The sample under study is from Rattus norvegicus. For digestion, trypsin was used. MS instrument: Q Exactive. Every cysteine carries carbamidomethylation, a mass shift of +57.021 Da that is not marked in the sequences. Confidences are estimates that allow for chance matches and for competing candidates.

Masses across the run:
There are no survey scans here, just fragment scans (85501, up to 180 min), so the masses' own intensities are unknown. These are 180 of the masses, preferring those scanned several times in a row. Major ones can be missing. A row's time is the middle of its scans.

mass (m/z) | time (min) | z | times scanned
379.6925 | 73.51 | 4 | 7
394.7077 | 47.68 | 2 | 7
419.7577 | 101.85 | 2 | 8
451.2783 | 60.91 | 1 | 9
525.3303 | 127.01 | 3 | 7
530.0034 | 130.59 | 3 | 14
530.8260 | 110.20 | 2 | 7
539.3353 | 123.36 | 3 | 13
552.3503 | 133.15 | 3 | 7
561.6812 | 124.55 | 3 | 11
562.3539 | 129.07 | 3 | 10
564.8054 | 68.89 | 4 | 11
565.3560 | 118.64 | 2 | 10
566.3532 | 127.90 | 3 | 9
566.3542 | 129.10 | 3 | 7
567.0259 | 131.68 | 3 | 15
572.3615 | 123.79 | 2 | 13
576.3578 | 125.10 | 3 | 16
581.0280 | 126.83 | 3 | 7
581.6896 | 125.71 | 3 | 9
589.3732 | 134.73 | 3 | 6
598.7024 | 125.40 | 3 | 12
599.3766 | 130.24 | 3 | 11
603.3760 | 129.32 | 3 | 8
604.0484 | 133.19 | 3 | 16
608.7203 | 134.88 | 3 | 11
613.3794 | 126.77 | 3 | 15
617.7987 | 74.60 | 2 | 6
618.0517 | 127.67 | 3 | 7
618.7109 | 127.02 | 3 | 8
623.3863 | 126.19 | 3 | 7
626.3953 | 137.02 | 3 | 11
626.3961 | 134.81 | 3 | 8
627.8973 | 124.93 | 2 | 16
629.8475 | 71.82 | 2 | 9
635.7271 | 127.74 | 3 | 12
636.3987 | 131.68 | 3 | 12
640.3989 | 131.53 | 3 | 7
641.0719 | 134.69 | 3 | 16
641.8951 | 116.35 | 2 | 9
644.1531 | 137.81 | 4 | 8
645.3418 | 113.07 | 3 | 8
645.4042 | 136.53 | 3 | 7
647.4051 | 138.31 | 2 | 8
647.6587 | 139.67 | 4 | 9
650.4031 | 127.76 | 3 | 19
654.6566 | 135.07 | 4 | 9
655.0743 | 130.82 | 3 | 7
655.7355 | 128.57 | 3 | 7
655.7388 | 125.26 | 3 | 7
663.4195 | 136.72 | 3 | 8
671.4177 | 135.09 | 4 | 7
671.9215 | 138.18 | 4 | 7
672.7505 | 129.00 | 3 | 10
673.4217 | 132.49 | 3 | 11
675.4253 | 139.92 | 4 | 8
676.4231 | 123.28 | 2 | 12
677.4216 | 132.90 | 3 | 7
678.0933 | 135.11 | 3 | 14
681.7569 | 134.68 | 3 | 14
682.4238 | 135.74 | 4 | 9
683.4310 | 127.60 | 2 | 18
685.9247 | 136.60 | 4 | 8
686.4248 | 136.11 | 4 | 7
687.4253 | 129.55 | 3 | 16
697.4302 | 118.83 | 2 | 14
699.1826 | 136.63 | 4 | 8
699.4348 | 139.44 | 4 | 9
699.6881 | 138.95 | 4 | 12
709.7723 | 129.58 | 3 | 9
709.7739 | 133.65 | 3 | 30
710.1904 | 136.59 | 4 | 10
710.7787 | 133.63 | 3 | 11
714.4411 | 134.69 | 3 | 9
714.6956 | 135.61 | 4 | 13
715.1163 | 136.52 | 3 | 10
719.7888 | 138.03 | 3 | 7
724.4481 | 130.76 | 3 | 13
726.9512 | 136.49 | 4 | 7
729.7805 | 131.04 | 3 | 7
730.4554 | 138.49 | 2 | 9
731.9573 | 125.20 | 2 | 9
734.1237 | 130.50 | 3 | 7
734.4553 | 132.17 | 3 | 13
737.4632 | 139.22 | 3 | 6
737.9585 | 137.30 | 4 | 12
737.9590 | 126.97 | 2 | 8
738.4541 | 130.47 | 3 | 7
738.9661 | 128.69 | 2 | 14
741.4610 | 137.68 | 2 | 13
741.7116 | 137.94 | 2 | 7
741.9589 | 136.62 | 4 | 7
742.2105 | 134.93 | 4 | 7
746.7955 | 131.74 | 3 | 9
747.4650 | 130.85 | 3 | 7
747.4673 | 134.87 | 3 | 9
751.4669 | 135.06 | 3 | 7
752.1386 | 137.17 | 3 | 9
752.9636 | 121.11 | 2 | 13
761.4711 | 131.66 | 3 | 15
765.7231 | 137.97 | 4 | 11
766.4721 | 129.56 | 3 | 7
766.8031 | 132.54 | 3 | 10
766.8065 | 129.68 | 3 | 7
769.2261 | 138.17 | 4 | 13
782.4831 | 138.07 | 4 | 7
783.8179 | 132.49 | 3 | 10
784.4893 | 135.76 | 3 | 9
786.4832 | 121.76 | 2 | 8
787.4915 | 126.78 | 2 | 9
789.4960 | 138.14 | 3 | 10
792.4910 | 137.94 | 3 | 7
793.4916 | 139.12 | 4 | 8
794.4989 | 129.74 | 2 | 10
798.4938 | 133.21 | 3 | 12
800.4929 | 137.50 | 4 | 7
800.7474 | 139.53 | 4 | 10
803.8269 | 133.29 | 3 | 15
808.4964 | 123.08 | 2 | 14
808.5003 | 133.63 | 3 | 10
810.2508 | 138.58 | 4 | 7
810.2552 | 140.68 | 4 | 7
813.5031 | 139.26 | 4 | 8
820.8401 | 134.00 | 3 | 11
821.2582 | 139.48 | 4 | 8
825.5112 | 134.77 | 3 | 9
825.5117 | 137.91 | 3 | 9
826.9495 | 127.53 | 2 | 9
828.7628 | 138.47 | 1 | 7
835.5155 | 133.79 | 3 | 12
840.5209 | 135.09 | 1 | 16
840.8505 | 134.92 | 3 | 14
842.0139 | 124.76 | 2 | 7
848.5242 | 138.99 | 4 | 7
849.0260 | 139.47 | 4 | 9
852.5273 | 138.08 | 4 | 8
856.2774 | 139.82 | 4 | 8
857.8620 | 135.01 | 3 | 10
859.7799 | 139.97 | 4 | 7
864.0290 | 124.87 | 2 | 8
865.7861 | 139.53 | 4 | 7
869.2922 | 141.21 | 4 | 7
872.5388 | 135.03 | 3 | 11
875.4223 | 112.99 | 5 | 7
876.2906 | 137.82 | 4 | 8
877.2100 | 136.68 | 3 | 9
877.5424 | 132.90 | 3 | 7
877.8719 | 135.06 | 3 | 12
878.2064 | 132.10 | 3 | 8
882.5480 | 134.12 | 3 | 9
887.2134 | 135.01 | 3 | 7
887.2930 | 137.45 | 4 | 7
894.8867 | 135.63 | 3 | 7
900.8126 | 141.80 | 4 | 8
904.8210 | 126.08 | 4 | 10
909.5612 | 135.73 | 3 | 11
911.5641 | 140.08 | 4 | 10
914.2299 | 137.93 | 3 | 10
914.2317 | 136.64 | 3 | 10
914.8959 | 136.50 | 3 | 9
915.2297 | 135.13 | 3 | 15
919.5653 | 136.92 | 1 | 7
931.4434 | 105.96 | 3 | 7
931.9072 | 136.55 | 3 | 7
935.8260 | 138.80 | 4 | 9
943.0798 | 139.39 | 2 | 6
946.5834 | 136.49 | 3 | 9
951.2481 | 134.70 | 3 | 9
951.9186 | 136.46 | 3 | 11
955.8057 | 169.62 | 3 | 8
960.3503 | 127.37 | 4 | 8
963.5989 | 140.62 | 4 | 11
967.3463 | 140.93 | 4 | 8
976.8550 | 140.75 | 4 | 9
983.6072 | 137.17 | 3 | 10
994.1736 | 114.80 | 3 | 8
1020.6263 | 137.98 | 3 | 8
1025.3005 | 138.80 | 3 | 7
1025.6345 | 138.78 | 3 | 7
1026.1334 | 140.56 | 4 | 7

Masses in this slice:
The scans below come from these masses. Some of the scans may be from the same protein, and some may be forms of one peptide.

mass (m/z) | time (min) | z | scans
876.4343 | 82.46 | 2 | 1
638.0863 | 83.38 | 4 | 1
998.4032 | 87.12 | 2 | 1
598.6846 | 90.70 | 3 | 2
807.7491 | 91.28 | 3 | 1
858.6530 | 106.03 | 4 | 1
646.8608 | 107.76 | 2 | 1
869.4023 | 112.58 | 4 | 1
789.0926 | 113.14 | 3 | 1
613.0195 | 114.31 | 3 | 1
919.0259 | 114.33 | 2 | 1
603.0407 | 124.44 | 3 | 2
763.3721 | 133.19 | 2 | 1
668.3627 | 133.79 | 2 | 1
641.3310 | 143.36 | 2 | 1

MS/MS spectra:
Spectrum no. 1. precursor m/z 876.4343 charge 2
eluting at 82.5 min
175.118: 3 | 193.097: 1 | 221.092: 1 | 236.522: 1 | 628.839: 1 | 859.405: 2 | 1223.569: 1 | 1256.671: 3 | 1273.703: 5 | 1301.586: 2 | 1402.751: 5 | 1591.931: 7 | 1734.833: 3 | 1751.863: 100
Potential peptides:
1) GYEEPDRYIVVGAQR (very likely)
Assignments: y(1) = 175.12, y(11) = 1273.70, y(12) = 1402.75, b(2) = 221.09, y(11)-NH3 = 1256.67, y(11)-NH3++ = 628.84, a(2) = 193.10, precursor = 1751.86

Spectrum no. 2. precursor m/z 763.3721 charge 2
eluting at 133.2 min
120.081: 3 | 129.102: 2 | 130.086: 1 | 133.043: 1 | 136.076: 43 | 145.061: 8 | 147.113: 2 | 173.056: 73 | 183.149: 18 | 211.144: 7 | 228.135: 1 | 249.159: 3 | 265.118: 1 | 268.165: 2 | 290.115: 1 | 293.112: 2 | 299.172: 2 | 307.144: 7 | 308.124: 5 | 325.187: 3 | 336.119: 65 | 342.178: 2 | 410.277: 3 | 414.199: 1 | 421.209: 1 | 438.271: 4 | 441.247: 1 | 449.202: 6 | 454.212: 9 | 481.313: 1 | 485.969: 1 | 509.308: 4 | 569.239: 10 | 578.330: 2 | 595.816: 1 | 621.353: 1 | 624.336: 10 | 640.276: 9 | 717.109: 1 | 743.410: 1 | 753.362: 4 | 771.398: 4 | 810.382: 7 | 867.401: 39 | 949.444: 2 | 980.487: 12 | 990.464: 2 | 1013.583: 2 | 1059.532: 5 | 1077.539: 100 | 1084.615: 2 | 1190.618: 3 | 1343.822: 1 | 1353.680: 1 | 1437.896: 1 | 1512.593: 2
Potential peptides:
1) (+43.01)-EYLPIGGLADFCK (very likely)
Assignments: y(1) = 147.11, y(2) = 307.14, y(3) = 454.21, y(4) = 569.24, y(5) = 640.28, y(6) = 753.36, y(7) = 810.38, y(8) = 867.40, y(9) = 980.49, y(10) = 1077.54, y(11) = 1190.62, y(11)++ = 595.82, y(12) = 1353.68, b(1) = 173.06, b(2) = 336.12, b(3) = 449.20, y(1)-H2O = 129.10, y(1)-NH3 = 130.09, y(2)-NH3 = 290.12, y(10)-H2O = 1059.53, a(1) = 145.06, a(2) = 308.12, a(3) = 421.21, internal LP-CO = 183.15, internal LP = 211.14, internal IGG = 228.14, internal PIG = 268.17, internal GGLA = 299.17, internal PIGG = 325.19, internal PIGGL = 438.27, internal PIGGLA = 509.31, imm(F) = 120.08, imm(C(cam)) = 133.04, imm(Y) = 136.08

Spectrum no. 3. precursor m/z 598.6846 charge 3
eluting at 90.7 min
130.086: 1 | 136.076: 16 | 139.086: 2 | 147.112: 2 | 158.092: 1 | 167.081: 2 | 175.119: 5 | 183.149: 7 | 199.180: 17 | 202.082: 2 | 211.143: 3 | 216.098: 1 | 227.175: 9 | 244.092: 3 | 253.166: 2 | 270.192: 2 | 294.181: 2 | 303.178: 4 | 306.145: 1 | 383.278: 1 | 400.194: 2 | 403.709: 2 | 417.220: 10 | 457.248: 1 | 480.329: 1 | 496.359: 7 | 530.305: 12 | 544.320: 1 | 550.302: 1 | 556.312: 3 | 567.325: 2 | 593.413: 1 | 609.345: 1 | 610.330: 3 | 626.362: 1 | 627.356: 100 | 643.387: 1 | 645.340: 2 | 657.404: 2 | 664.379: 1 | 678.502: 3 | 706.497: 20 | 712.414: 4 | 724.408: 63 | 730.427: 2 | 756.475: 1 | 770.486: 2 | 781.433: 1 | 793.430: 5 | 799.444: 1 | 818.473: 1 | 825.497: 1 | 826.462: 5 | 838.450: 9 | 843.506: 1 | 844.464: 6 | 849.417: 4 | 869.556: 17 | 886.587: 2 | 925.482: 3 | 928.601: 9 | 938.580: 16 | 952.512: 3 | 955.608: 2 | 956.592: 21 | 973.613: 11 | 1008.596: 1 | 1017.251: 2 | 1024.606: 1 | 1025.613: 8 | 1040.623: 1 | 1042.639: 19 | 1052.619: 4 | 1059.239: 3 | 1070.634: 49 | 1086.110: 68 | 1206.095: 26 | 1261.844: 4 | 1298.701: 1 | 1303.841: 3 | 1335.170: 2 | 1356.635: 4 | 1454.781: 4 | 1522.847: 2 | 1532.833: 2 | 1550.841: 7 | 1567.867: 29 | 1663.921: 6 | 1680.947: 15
Potential peptides:
1) ILIRPLYSNPPLNGAR (near certain)
Assignments: y(1) = 175.12, y(3) = 303.18, y(4) = 417.22, y(5) = 530.31, y(6) = 627.36, y(7) = 724.41, y(8) = 838.45, y(9) = 925.48, y(13) = 1454.78, y(14) = 1567.87, y(15) = 1680.95, b(2) = 227.18, b(4) = 496.36, b(5) = 593.41, b(6) = 706.50, b(7) = 869.56, b(8) = 956.59, b(9) = 1070.63, y(1)-NH3 = 158.09, y(4)-NH3 = 400.19, y(6)-NH3 = 610.33, y(14)-NH3 = 1550.84, y(15)-NH3 = 1663.92, b(8)-H2O = 938.58, b(9)-H2O = 1052.62, a(2) = 199.18, a(6) = 678.50, a(8) = 928.60, a(9) = 1042.64, internal PL-CO = 183.15, internal SN = 202.08, internal PL = 211.14, internal IR = 270.19, internal LIR = 383.28, internal LIRP = 480.33, imm(Y) = 136.08

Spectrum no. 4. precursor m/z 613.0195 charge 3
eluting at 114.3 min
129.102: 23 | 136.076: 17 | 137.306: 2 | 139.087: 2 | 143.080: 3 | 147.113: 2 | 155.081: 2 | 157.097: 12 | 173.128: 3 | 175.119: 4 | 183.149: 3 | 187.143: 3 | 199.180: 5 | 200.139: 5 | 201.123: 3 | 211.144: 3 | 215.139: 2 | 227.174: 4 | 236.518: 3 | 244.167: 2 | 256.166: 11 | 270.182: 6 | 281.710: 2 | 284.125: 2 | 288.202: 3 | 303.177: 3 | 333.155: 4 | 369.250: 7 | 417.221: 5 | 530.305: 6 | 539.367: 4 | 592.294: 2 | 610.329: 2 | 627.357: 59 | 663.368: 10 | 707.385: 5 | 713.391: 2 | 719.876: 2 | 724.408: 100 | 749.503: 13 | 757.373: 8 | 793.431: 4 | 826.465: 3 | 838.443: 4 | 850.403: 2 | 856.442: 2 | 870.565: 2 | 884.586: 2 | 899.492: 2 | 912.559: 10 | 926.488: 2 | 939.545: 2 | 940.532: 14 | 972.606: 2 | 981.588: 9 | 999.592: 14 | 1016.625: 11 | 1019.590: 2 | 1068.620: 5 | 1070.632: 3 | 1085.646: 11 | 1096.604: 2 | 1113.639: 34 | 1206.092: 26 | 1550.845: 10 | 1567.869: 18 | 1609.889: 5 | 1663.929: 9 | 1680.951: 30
Against scan 3, the neutral mass is about 43.00 Da heavier. The peaks in common include that scan's y(3), y(4), y(5), y(6), y(7), y(8), y(14) and y(15). Shifted by that mass: scan 3's b(2) to 270.18, b(4) to 539.37, b(6) to 749.50, b(7) to 912.56, b(8) to 999.59.
Potential peptides:
1) (+43.01)-ILIRPLYSNPPLNGAR (very likely)
Assignments: y(1) = 175.12, y(3) = 303.18, y(4) = 417.22, y(5) = 530.31, y(6) = 627.36, y(7) = 724.41, y(8) = 838.44, y(14) = 1567.87, y(15) = 1680.95, b(1) = 157.10, b(2) = 270.18, b(4) = 539.37, b(6) = 749.50, b(7) = 912.56, b(8) = 999.59, b(9) = 1113.64, y(6)-NH3 = 610.33, y(7)-NH3 = 707.39, y(14)-NH3 = 1550.85, y(15)-NH3 = 1663.93, b(8)-H2O = 981.59, b(9)-NH3 = 1096.60, a(1) = 129.10, a(9) = 1085.65, internal PL-CO = 183.15, internal LI-CO = 199.18, internal PL = 211.14, internal LI = 227.17, imm(Y) = 136.08

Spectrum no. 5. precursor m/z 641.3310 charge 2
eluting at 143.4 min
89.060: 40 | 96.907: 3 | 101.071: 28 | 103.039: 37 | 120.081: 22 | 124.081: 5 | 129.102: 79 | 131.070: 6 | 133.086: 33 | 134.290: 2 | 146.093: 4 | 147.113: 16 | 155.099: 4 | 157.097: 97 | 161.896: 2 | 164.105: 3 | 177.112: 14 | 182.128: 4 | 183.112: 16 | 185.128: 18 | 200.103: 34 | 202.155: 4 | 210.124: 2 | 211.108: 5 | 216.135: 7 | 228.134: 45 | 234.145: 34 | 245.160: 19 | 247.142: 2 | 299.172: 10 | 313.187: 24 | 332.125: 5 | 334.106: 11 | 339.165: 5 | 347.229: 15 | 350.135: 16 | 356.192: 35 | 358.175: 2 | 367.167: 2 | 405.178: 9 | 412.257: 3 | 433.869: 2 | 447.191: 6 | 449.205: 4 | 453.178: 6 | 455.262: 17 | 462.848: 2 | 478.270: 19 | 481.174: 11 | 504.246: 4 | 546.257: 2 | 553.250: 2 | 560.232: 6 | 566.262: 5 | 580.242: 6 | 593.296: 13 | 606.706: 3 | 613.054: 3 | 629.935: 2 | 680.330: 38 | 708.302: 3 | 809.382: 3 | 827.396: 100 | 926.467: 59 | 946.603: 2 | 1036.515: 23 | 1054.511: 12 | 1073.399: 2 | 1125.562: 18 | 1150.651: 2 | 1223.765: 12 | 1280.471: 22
Potential peptides:
1) (+43.01)-LAQVFSDMISK (likely)
Assignments: y(1) = 147.11, y(2) = 234.15, y(3) = 347.23, y(4) = 478.27, y(5) = 593.30, y(6) = 680.33, y(7) = 827.40, y(8) = 926.47, y(10) = 1125.56, b(1) = 157.10, b(2) = 228.13, b(3) = 356.19, b(4) = 455.26, y(2)-H2O = 216.14, y(7)-H2O = 809.38, y(9)-H2O = 1036.52, b(2)-H2O = 210.12, b(3)-NH3 = 339.17, a(1) = 129.10, internal AQ = 200.10, internal VF = 247.14, internal AQV = 299.17, internal FSD-H2O = 332.13, internal SDM = 334.11, internal FSD = 350.14, internal SDMI = 447.19, internal VFSD = 449.21, internal FSDM = 481.17, imm(Q) = 101.07, imm(F) = 120.08

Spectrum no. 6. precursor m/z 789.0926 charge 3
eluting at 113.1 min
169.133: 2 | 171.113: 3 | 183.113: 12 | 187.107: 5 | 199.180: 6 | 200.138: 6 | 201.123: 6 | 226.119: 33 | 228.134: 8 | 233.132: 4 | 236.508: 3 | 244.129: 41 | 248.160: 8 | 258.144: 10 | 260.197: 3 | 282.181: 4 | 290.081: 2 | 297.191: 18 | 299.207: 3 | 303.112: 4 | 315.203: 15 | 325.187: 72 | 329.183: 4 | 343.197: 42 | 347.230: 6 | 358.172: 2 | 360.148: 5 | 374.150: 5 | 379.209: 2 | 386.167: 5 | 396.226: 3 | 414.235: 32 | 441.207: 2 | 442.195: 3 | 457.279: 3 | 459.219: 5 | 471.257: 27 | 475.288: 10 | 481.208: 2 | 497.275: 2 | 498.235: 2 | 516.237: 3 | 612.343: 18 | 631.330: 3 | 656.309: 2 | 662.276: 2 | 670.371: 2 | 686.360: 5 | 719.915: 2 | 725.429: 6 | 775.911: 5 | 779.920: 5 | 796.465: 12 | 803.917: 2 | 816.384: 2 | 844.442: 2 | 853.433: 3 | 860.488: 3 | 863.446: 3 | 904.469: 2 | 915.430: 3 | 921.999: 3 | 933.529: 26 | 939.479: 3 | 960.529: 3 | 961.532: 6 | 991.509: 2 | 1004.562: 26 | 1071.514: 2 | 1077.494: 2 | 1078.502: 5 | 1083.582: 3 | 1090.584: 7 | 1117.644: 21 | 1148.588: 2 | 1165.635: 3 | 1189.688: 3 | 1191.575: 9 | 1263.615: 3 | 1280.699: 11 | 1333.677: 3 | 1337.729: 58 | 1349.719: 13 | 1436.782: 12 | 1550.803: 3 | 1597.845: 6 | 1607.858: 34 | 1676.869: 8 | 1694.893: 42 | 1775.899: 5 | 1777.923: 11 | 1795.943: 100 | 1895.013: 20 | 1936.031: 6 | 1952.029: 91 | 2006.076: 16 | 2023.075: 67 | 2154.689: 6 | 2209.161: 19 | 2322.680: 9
Potential peptides:
1) (+43.01)-ISVAGVTSGNVGYLAHAIHQVTK (very likely)
Assignments: y(2) = 248.16, y(3) = 347.23, y(4) = 475.29, y(5) = 612.34, y(6) = 725.43, y(7) = 796.47, y(8) = 933.53, y(9) = 1004.56, y(10) = 1117.64, y(11) = 1280.70, y(12) = 1337.73, y(13) = 1436.78, y(15) = 1607.86, y(16) = 1694.89, y(17) = 1795.94, y(18) = 1895.01, y(19) = 1952.03, y(20) = 2023.08, y(22) = 2209.16, b(2) = 244.13, b(3) = 343.20, b(4) = 414.24, b(5) = 471.26, y(4)-H2O = 457.28, y(16)-H2O = 1676.87, y(17)-H2O = 1777.92, b(2)-H2O = 226.12, b(3)-H2O = 325.19, b(4)-H2O = 396.23, a(3) = 315.20, internal VA = 171.11, internal VT-H2O = 183.11, internal SV = 187.11, internal QV-CO = 200.14, internal VT = 201.12, internal QV = 228.13, internal SVA = 258.14, internal QVT = 329.18, internal SGNV = 358.17, internal TSGN = 360.15, internal IHQ = 379.21

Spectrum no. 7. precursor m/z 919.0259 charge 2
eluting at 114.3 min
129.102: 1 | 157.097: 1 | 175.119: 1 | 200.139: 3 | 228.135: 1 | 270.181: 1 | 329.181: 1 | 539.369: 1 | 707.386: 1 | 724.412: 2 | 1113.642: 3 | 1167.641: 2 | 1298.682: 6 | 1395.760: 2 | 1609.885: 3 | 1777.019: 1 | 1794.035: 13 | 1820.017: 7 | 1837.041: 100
Potential peptides:
1) (+43.01)-ILIRPLYSNPPLNGAR (toss-up)
Assignments: y(1) = 175.12, y(7) = 724.41, y(12) = 1298.68, b(1) = 157.10, b(2) = 270.18, b(4) = 539.37, b(9) = 1113.64, y(7)-NH3 = 707.39, a(1) = 129.10, precursor = 1837.04

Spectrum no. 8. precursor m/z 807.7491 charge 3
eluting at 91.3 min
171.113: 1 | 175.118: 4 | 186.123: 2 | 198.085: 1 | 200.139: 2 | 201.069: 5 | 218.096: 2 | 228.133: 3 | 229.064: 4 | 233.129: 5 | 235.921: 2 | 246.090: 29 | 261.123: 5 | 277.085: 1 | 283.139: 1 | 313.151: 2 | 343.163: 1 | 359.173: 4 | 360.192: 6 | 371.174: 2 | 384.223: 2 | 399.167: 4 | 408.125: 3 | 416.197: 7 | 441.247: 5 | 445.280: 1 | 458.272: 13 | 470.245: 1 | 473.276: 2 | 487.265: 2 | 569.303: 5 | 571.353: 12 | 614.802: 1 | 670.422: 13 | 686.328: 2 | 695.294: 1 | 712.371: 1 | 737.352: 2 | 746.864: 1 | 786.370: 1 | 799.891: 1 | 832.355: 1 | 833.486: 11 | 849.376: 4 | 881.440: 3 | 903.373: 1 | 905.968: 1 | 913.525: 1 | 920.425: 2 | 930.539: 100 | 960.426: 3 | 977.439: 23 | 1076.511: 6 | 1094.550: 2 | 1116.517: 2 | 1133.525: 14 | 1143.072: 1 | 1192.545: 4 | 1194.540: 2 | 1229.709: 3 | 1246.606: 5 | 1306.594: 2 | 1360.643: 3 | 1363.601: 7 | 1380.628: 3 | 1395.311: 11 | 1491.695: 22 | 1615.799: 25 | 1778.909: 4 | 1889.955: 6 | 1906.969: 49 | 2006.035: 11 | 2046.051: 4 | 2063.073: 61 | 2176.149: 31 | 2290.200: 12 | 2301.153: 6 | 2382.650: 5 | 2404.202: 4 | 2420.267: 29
Potential peptides:
1) MNLGVGAYRDDNGKPYVLPSVR (near certain)
Assignments: y(1) = 175.12, y(4) = 458.27, y(5) = 571.35, y(6) = 670.42, y(7) = 833.49, y(8) = 930.54, y(11) = 1229.71, y(15) = 1778.91, y(17) = 1906.97, y(18) = 2006.04, y(19) = 2063.07, y(20) = 2176.15, y(21) = 2290.20, b(2) = 246.09, b(3) = 359.17, b(4) = 416.20, b(11) = 1192.55, b(12) = 1306.59, b(13) = 1363.60, b(14) = 1491.70, y(4)-NH3 = 441.25, y(8)-NH3 = 913.53, y(15)-NH3++ = 881.44, y(17)-NH3 = 1889.96, y(19)-NH3 = 2046.05, b(2)-NH3 = 229.06, b(4)-NH3 = 399.17, b(14)-H2O++ = 737.35, b(15)-NH3++ = 786.37, a(2) = 218.10, internal LG = 171.11, internal GK = 186.12, internal NL-CO = 200.14, internal NL = 228.13, internal PY-CO = 233.13, internal PY = 261.12, internal PYV = 360.19, internal NLGV = 384.22, internal PYVL = 473.28

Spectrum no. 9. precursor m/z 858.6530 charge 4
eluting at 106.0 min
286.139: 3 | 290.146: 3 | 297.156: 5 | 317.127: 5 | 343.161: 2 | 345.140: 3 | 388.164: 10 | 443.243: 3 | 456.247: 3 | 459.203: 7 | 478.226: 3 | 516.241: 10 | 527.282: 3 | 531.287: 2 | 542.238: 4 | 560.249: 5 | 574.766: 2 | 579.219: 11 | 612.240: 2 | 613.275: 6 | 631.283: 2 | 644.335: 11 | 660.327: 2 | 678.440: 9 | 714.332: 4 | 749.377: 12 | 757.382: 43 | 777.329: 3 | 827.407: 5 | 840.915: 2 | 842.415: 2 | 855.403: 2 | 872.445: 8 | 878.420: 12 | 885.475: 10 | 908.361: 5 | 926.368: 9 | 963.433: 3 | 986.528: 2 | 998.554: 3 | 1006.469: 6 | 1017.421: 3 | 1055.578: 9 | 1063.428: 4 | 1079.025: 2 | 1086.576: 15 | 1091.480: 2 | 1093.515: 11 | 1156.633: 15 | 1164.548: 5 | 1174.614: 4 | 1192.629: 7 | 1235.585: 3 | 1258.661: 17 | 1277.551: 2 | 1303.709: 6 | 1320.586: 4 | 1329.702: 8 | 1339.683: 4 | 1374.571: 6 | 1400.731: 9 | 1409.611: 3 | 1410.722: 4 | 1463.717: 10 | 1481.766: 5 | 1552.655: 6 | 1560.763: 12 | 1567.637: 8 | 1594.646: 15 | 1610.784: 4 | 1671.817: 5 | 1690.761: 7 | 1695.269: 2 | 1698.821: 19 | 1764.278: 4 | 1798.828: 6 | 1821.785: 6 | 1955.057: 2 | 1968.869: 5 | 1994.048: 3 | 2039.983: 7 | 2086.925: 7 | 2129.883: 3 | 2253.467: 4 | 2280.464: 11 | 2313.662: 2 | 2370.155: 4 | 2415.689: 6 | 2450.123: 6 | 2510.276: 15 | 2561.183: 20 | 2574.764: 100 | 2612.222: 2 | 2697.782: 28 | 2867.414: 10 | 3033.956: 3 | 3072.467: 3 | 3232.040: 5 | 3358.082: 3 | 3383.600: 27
Potential peptides:
1) EGSSHNWQHITDQIGMFCFTGLKPEQVER (near certain)
Assignments: y(4) = 531.29, y(5) = 660.33, y(6) = 757.38, y(7) = 885.48, y(7)++ = 443.24, y(8) = 998.55, y(9) = 1055.58, y(10) = 1156.63, y(11) = 1303.71, y(12) = 1463.72, y(13) = 1610.78, y(15) = 1798.83, y(17) = 2039.98, b(6) = 612.24, b(8) = 926.37, b(9) = 1063.43, b(11) = 1277.55, b(15) = 1690.76, b(16) = 1821.79, b(17) = 1968.87, b(8)-H2O = 908.36, b(12)-H2O = 1374.57, internal TDQ = 345.14

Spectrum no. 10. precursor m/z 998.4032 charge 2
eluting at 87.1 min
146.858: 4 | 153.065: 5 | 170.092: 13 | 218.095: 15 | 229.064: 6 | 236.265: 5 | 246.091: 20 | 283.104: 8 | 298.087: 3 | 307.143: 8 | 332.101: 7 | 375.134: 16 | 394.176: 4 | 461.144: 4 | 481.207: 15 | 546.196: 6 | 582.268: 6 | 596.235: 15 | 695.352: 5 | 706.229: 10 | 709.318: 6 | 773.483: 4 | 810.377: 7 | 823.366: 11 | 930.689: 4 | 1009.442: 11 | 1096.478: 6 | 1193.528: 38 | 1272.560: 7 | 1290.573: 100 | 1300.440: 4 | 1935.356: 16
Potential peptides:
1) NMEGNCPPSWNIDSSCK (near certain)
Assignments: y(2) = 307.14, y(3) = 394.18, y(4) = 481.21, y(5) = 596.24, y(6) = 709.32, y(7) = 823.37, y(8) = 1009.44, y(9) = 1096.48, y(10) = 1193.53, y(11) = 1290.57, b(2) = 246.09, b(3) = 375.13, b(5) = 546.20, b(6) = 706.23, y(11)-H2O = 1272.56, b(2)-NH3 = 229.06, a(2) = 218.10, internal GNC = 332.10, internal EGNC = 461.14, internal PPSWN = 582.27, internal PPSWNI = 695.35

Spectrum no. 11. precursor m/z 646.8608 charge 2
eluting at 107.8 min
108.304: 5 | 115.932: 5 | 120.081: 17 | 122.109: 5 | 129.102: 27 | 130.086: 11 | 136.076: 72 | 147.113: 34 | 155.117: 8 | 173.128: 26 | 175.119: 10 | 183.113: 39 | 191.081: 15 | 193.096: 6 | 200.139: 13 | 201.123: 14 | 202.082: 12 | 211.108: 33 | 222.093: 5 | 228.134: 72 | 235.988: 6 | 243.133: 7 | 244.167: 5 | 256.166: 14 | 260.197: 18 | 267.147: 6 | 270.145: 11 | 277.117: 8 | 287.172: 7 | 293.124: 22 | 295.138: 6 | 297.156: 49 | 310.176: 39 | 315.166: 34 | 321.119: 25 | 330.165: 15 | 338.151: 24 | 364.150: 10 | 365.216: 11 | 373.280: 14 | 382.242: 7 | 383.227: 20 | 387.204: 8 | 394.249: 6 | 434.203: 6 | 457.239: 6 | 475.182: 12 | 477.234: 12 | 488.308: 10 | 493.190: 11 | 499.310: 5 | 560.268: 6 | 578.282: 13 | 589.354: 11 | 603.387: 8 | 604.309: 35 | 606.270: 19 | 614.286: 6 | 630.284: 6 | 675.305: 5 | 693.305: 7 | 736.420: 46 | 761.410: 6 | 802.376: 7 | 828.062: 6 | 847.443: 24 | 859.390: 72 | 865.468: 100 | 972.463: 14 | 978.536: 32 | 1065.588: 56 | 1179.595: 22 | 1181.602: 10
Potential peptides:
1) LNSIEFTDIIK (near certain)
Assignments: y(1) = 147.11, y(2) = 260.20, y(3) = 373.28, y(4) = 488.31, y(5) = 589.35, y(6) = 736.42, y(7) = 865.47, y(9) = 1065.59, b(2) = 228.13, b(3) = 315.17, y(1)-H2O = 129.10, y(1)-NH3 = 130.09, b(2)-NH3 = 211.11, b(3)-H2O = 297.16, a(2) = 200.14, a(3) = 287.17, internal SI-CO = 173.13, internal SI-H2O = 183.11, internal SI = 201.12, internal NS = 202.08, internal IE = 243.13, internal EF = 277.12, internal SIE = 330.17, internal FTD = 364.15, internal SIEF = 477.23, internal EFTD = 493.19, imm(F) = 120.08

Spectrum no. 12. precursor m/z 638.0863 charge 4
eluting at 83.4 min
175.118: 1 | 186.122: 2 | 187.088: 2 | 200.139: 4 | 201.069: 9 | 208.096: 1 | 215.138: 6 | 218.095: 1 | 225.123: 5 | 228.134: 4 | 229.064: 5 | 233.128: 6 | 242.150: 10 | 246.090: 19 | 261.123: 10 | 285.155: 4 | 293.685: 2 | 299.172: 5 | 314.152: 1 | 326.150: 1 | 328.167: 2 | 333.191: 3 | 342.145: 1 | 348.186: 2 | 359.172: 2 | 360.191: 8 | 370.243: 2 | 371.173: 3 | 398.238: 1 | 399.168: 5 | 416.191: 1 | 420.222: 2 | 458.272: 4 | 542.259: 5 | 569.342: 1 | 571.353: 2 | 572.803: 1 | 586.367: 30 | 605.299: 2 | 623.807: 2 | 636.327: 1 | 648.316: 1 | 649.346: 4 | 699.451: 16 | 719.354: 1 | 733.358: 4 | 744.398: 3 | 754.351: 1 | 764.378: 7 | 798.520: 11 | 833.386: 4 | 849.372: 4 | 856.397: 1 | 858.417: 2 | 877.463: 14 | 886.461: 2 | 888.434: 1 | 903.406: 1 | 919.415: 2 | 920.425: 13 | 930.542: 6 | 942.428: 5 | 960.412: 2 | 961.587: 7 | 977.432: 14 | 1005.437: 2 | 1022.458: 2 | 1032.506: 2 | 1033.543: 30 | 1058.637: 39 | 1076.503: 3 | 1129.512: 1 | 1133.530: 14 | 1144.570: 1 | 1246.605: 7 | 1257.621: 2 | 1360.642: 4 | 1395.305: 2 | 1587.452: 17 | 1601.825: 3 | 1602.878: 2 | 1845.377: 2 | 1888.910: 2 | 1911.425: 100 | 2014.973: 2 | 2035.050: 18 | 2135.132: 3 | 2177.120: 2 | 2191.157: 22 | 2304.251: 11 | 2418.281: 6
Relative to scan 8, the neutral mass is about 128.09 Da heavier. Shared peaks include scan 8's b(2), b(3) and b(4). Shifted by that mass: that scan's y(4) to 586.37 (y(5) here), y(5) to 699.45 (y(6) here), y(6) to 798.52 (y(7) here), y(7) to 961.59 (y(8) here), y(8) to 1058.64 (y(9) here).
Potential peptides:
1) MNLGVGAYRDDNGKPYVLPSVRK (very likely)
Assignments: y(5) = 586.37, y(5)++ = 293.69, y(6) = 699.45, y(7) = 798.52, y(8) = 961.59, y(9) = 1058.64, y(18) = 2035.05, y(20) = 2191.16, y(21) = 2304.25, y(22) = 2418.28, b(2) = 246.09, b(3) = 359.17, b(4) = 416.19, y(5)-NH3 = 569.34, b(2)-NH3 = 229.06, b(3)-NH3 = 342.15, b(4)-NH3 = 399.17, a(2) = 218.10, internal VGA = 228.13, internal NLG = 285.16, internal PYV = 360.19

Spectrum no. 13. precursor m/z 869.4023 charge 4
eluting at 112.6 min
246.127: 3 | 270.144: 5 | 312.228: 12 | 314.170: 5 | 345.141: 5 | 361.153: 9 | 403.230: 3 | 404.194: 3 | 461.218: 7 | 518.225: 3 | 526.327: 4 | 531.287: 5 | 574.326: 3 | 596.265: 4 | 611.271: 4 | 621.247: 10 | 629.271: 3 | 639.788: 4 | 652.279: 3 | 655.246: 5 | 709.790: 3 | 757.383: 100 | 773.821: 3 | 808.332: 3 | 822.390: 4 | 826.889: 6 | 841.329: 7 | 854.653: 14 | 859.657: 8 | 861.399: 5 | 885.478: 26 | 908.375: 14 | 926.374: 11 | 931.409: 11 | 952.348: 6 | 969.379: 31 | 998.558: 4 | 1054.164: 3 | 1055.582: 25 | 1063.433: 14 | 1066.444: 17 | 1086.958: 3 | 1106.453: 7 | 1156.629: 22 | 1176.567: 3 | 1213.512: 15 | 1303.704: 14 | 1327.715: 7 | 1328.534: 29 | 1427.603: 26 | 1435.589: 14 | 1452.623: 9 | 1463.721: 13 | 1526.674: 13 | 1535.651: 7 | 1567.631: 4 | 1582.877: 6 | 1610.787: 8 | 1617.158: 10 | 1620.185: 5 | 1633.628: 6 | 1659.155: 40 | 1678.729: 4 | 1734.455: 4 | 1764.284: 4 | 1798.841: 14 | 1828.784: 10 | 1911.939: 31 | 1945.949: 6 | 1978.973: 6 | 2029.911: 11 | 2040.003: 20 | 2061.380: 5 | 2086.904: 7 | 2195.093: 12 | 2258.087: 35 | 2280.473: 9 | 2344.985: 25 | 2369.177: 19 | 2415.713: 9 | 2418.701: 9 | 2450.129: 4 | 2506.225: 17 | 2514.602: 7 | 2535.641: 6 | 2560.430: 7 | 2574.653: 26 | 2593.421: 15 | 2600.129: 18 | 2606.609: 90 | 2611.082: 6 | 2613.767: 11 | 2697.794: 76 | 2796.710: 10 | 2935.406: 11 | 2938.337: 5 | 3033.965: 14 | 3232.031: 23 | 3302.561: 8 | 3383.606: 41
Compared with scan 9, this peptide measures about 43.00 Da heavier. Shared peaks include that scan's y(8), y(9), y(10), y(11), y(12), y(13), y(15) and y(17). Moved by the same mass: that scan's b(6) to 655.25, b(8) to 969.38.
Potential peptides:
1) (+43.01)-EGSSHNWQHITDQIGMFCFTGLKPEQVER (likely)
Assignments: y(3) = 403.23, y(4) = 531.29, y(6) = 757.38, y(7) = 885.48, y(8) = 998.56, y(9) = 1055.58, y(10) = 1156.63, y(11) = 1303.70, y(12) = 1463.72, y(13) = 1610.79, y(15) = 1798.84, y(16) = 1911.94, y(17) = 2040.00, y(20) = 2369.18, y(21) = 2506.23, y(28) = 3302.56, b(6) = 655.25, b(7) = 841.33, b(8) = 969.38, b(9) = 1106.45, b(12) = 1435.59, y(20)-NH3++ = 1176.57, b(8)-NH3 = 952.35, b(11)-NH3++ = 652.28, b(12)-NH3++ = 709.79, b(13)-NH3++ = 773.82, internal TDQ = 345.14

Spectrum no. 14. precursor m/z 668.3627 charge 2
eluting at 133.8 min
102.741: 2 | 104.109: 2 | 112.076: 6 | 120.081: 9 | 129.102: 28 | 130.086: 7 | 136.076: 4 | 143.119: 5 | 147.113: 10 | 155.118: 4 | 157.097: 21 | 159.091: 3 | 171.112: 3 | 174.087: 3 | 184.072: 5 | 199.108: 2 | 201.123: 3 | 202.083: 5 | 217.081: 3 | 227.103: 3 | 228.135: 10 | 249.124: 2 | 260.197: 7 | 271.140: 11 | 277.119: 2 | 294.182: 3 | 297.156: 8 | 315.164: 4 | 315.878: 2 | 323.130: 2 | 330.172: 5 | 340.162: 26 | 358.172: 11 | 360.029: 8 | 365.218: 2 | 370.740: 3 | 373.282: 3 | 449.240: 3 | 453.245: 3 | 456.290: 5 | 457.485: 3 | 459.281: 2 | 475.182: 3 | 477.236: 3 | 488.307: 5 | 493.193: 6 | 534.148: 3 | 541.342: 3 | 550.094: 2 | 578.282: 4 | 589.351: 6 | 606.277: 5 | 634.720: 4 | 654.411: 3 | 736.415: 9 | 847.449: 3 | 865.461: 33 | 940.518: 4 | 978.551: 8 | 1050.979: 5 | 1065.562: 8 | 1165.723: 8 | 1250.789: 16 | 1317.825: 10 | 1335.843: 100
Compared with scan 11, this peptide measures about 43.00 Da heavier. Shared peaks include scan 11's y(1), y(2), y(3), y(4), y(5) and y(7). Moved by the same mass: that scan's b(2) to 271.14, b(3) to 358.17.
Potential peptides:
1) (+43.01)-LNSIEFTDIIK (very likely)
Assignments: y(1) = 147.11, y(2) = 260.20, y(3) = 373.28, y(4) = 488.31, y(5) = 589.35, y(7) = 865.46, y(8) = 978.55, b(1) = 157.10, b(2) = 271.14, b(3) = 358.17, y(1)-NH3 = 130.09, y(7)-H2O = 847.45, b(3)-H2O = 340.16, b(4)-H2O = 453.25, a(1) = 129.10, internal NS-CO = 174.09, internal NS-H2O = 184.07, internal SI = 201.12, internal NS = 202.08, internal TD = 217.08, internal FT = 249.12, internal EF = 277.12, internal NSI-H2O = 297.16, internal NSI = 315.16, internal SIEF = 477.24, internal EFTD = 493.19, imm(F) = 120.08

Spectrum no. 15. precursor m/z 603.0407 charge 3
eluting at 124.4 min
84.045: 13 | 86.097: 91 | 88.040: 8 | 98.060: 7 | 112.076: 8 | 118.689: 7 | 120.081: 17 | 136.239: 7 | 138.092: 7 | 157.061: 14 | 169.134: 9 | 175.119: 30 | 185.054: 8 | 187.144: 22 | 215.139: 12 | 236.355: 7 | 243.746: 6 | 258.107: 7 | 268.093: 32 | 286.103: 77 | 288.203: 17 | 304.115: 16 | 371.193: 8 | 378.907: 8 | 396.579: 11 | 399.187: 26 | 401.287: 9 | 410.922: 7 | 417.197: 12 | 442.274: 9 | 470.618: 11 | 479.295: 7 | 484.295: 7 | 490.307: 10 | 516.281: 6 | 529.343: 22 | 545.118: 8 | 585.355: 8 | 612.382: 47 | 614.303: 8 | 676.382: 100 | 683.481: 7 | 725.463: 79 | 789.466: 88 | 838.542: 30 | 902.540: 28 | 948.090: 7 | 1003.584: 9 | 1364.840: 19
Potential peptides: no reliable match

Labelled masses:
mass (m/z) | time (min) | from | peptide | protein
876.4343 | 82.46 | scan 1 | GYEEPDRYIVVGAQR | Tfrc
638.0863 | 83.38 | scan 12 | MNLGVGAYRDDNGKPYVLPSVRK | Got2
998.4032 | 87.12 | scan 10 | NMEGNCPPSWNIDSSCK | Tfrc
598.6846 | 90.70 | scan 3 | ILIRPLYSNPPLNGAR | Got2
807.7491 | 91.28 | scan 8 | MNLGVGAYRDDNGKPYVLPSVR | Got2
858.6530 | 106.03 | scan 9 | EGSSHNWQHITDQIGMFCFTGLKPEQVER | Got2
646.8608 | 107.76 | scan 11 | LNSIEFTDIIK | Tfrc
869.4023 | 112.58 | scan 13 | (+43.01)-EGSSHNWQHITDQIGMFCFTGLKPEQVER (uncertain) | Got2, if the peptide is right
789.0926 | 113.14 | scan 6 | (+43.01)-ISVAGVTSGNVGYLAHAIHQVTK | Got2
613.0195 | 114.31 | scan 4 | (+43.01)-ILIRPLYSNPPLNGAR | Got2
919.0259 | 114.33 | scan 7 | (+43.01)-ILIRPLYSNPPLNGAR (only a guess) | Got2, if the peptide is right
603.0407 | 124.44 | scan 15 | not assigned | -
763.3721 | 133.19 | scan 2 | (+43.01)-EYLPIGGLADFCK | Got2
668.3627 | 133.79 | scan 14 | (+43.01)-LNSIEFTDIIK | Tfrc
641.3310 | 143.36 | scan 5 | (+43.01)-LAQVFSDMISK (uncertain) | Tfrc, if the peptide is right

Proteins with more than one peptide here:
- Scans 1, 10, 11 and 14: 3 peptides of Transferrin receptor protein 1 (Tfrc, Q99376). These scans cover residues 137-147, 349-365 and 396-410 of its 761 residues. Scan 5 may belong here too.
- Scans 2, 3, 4, 6, 8, 9 and 12: 6 peptides of Aspartate aminotransferase, mitochondrial (Got2, P00507). These scans cover residues 60-82, 95-107, 310-325, 365-393 and 408-430 of its 430 residues. Scans 7 and 13 may belong here too.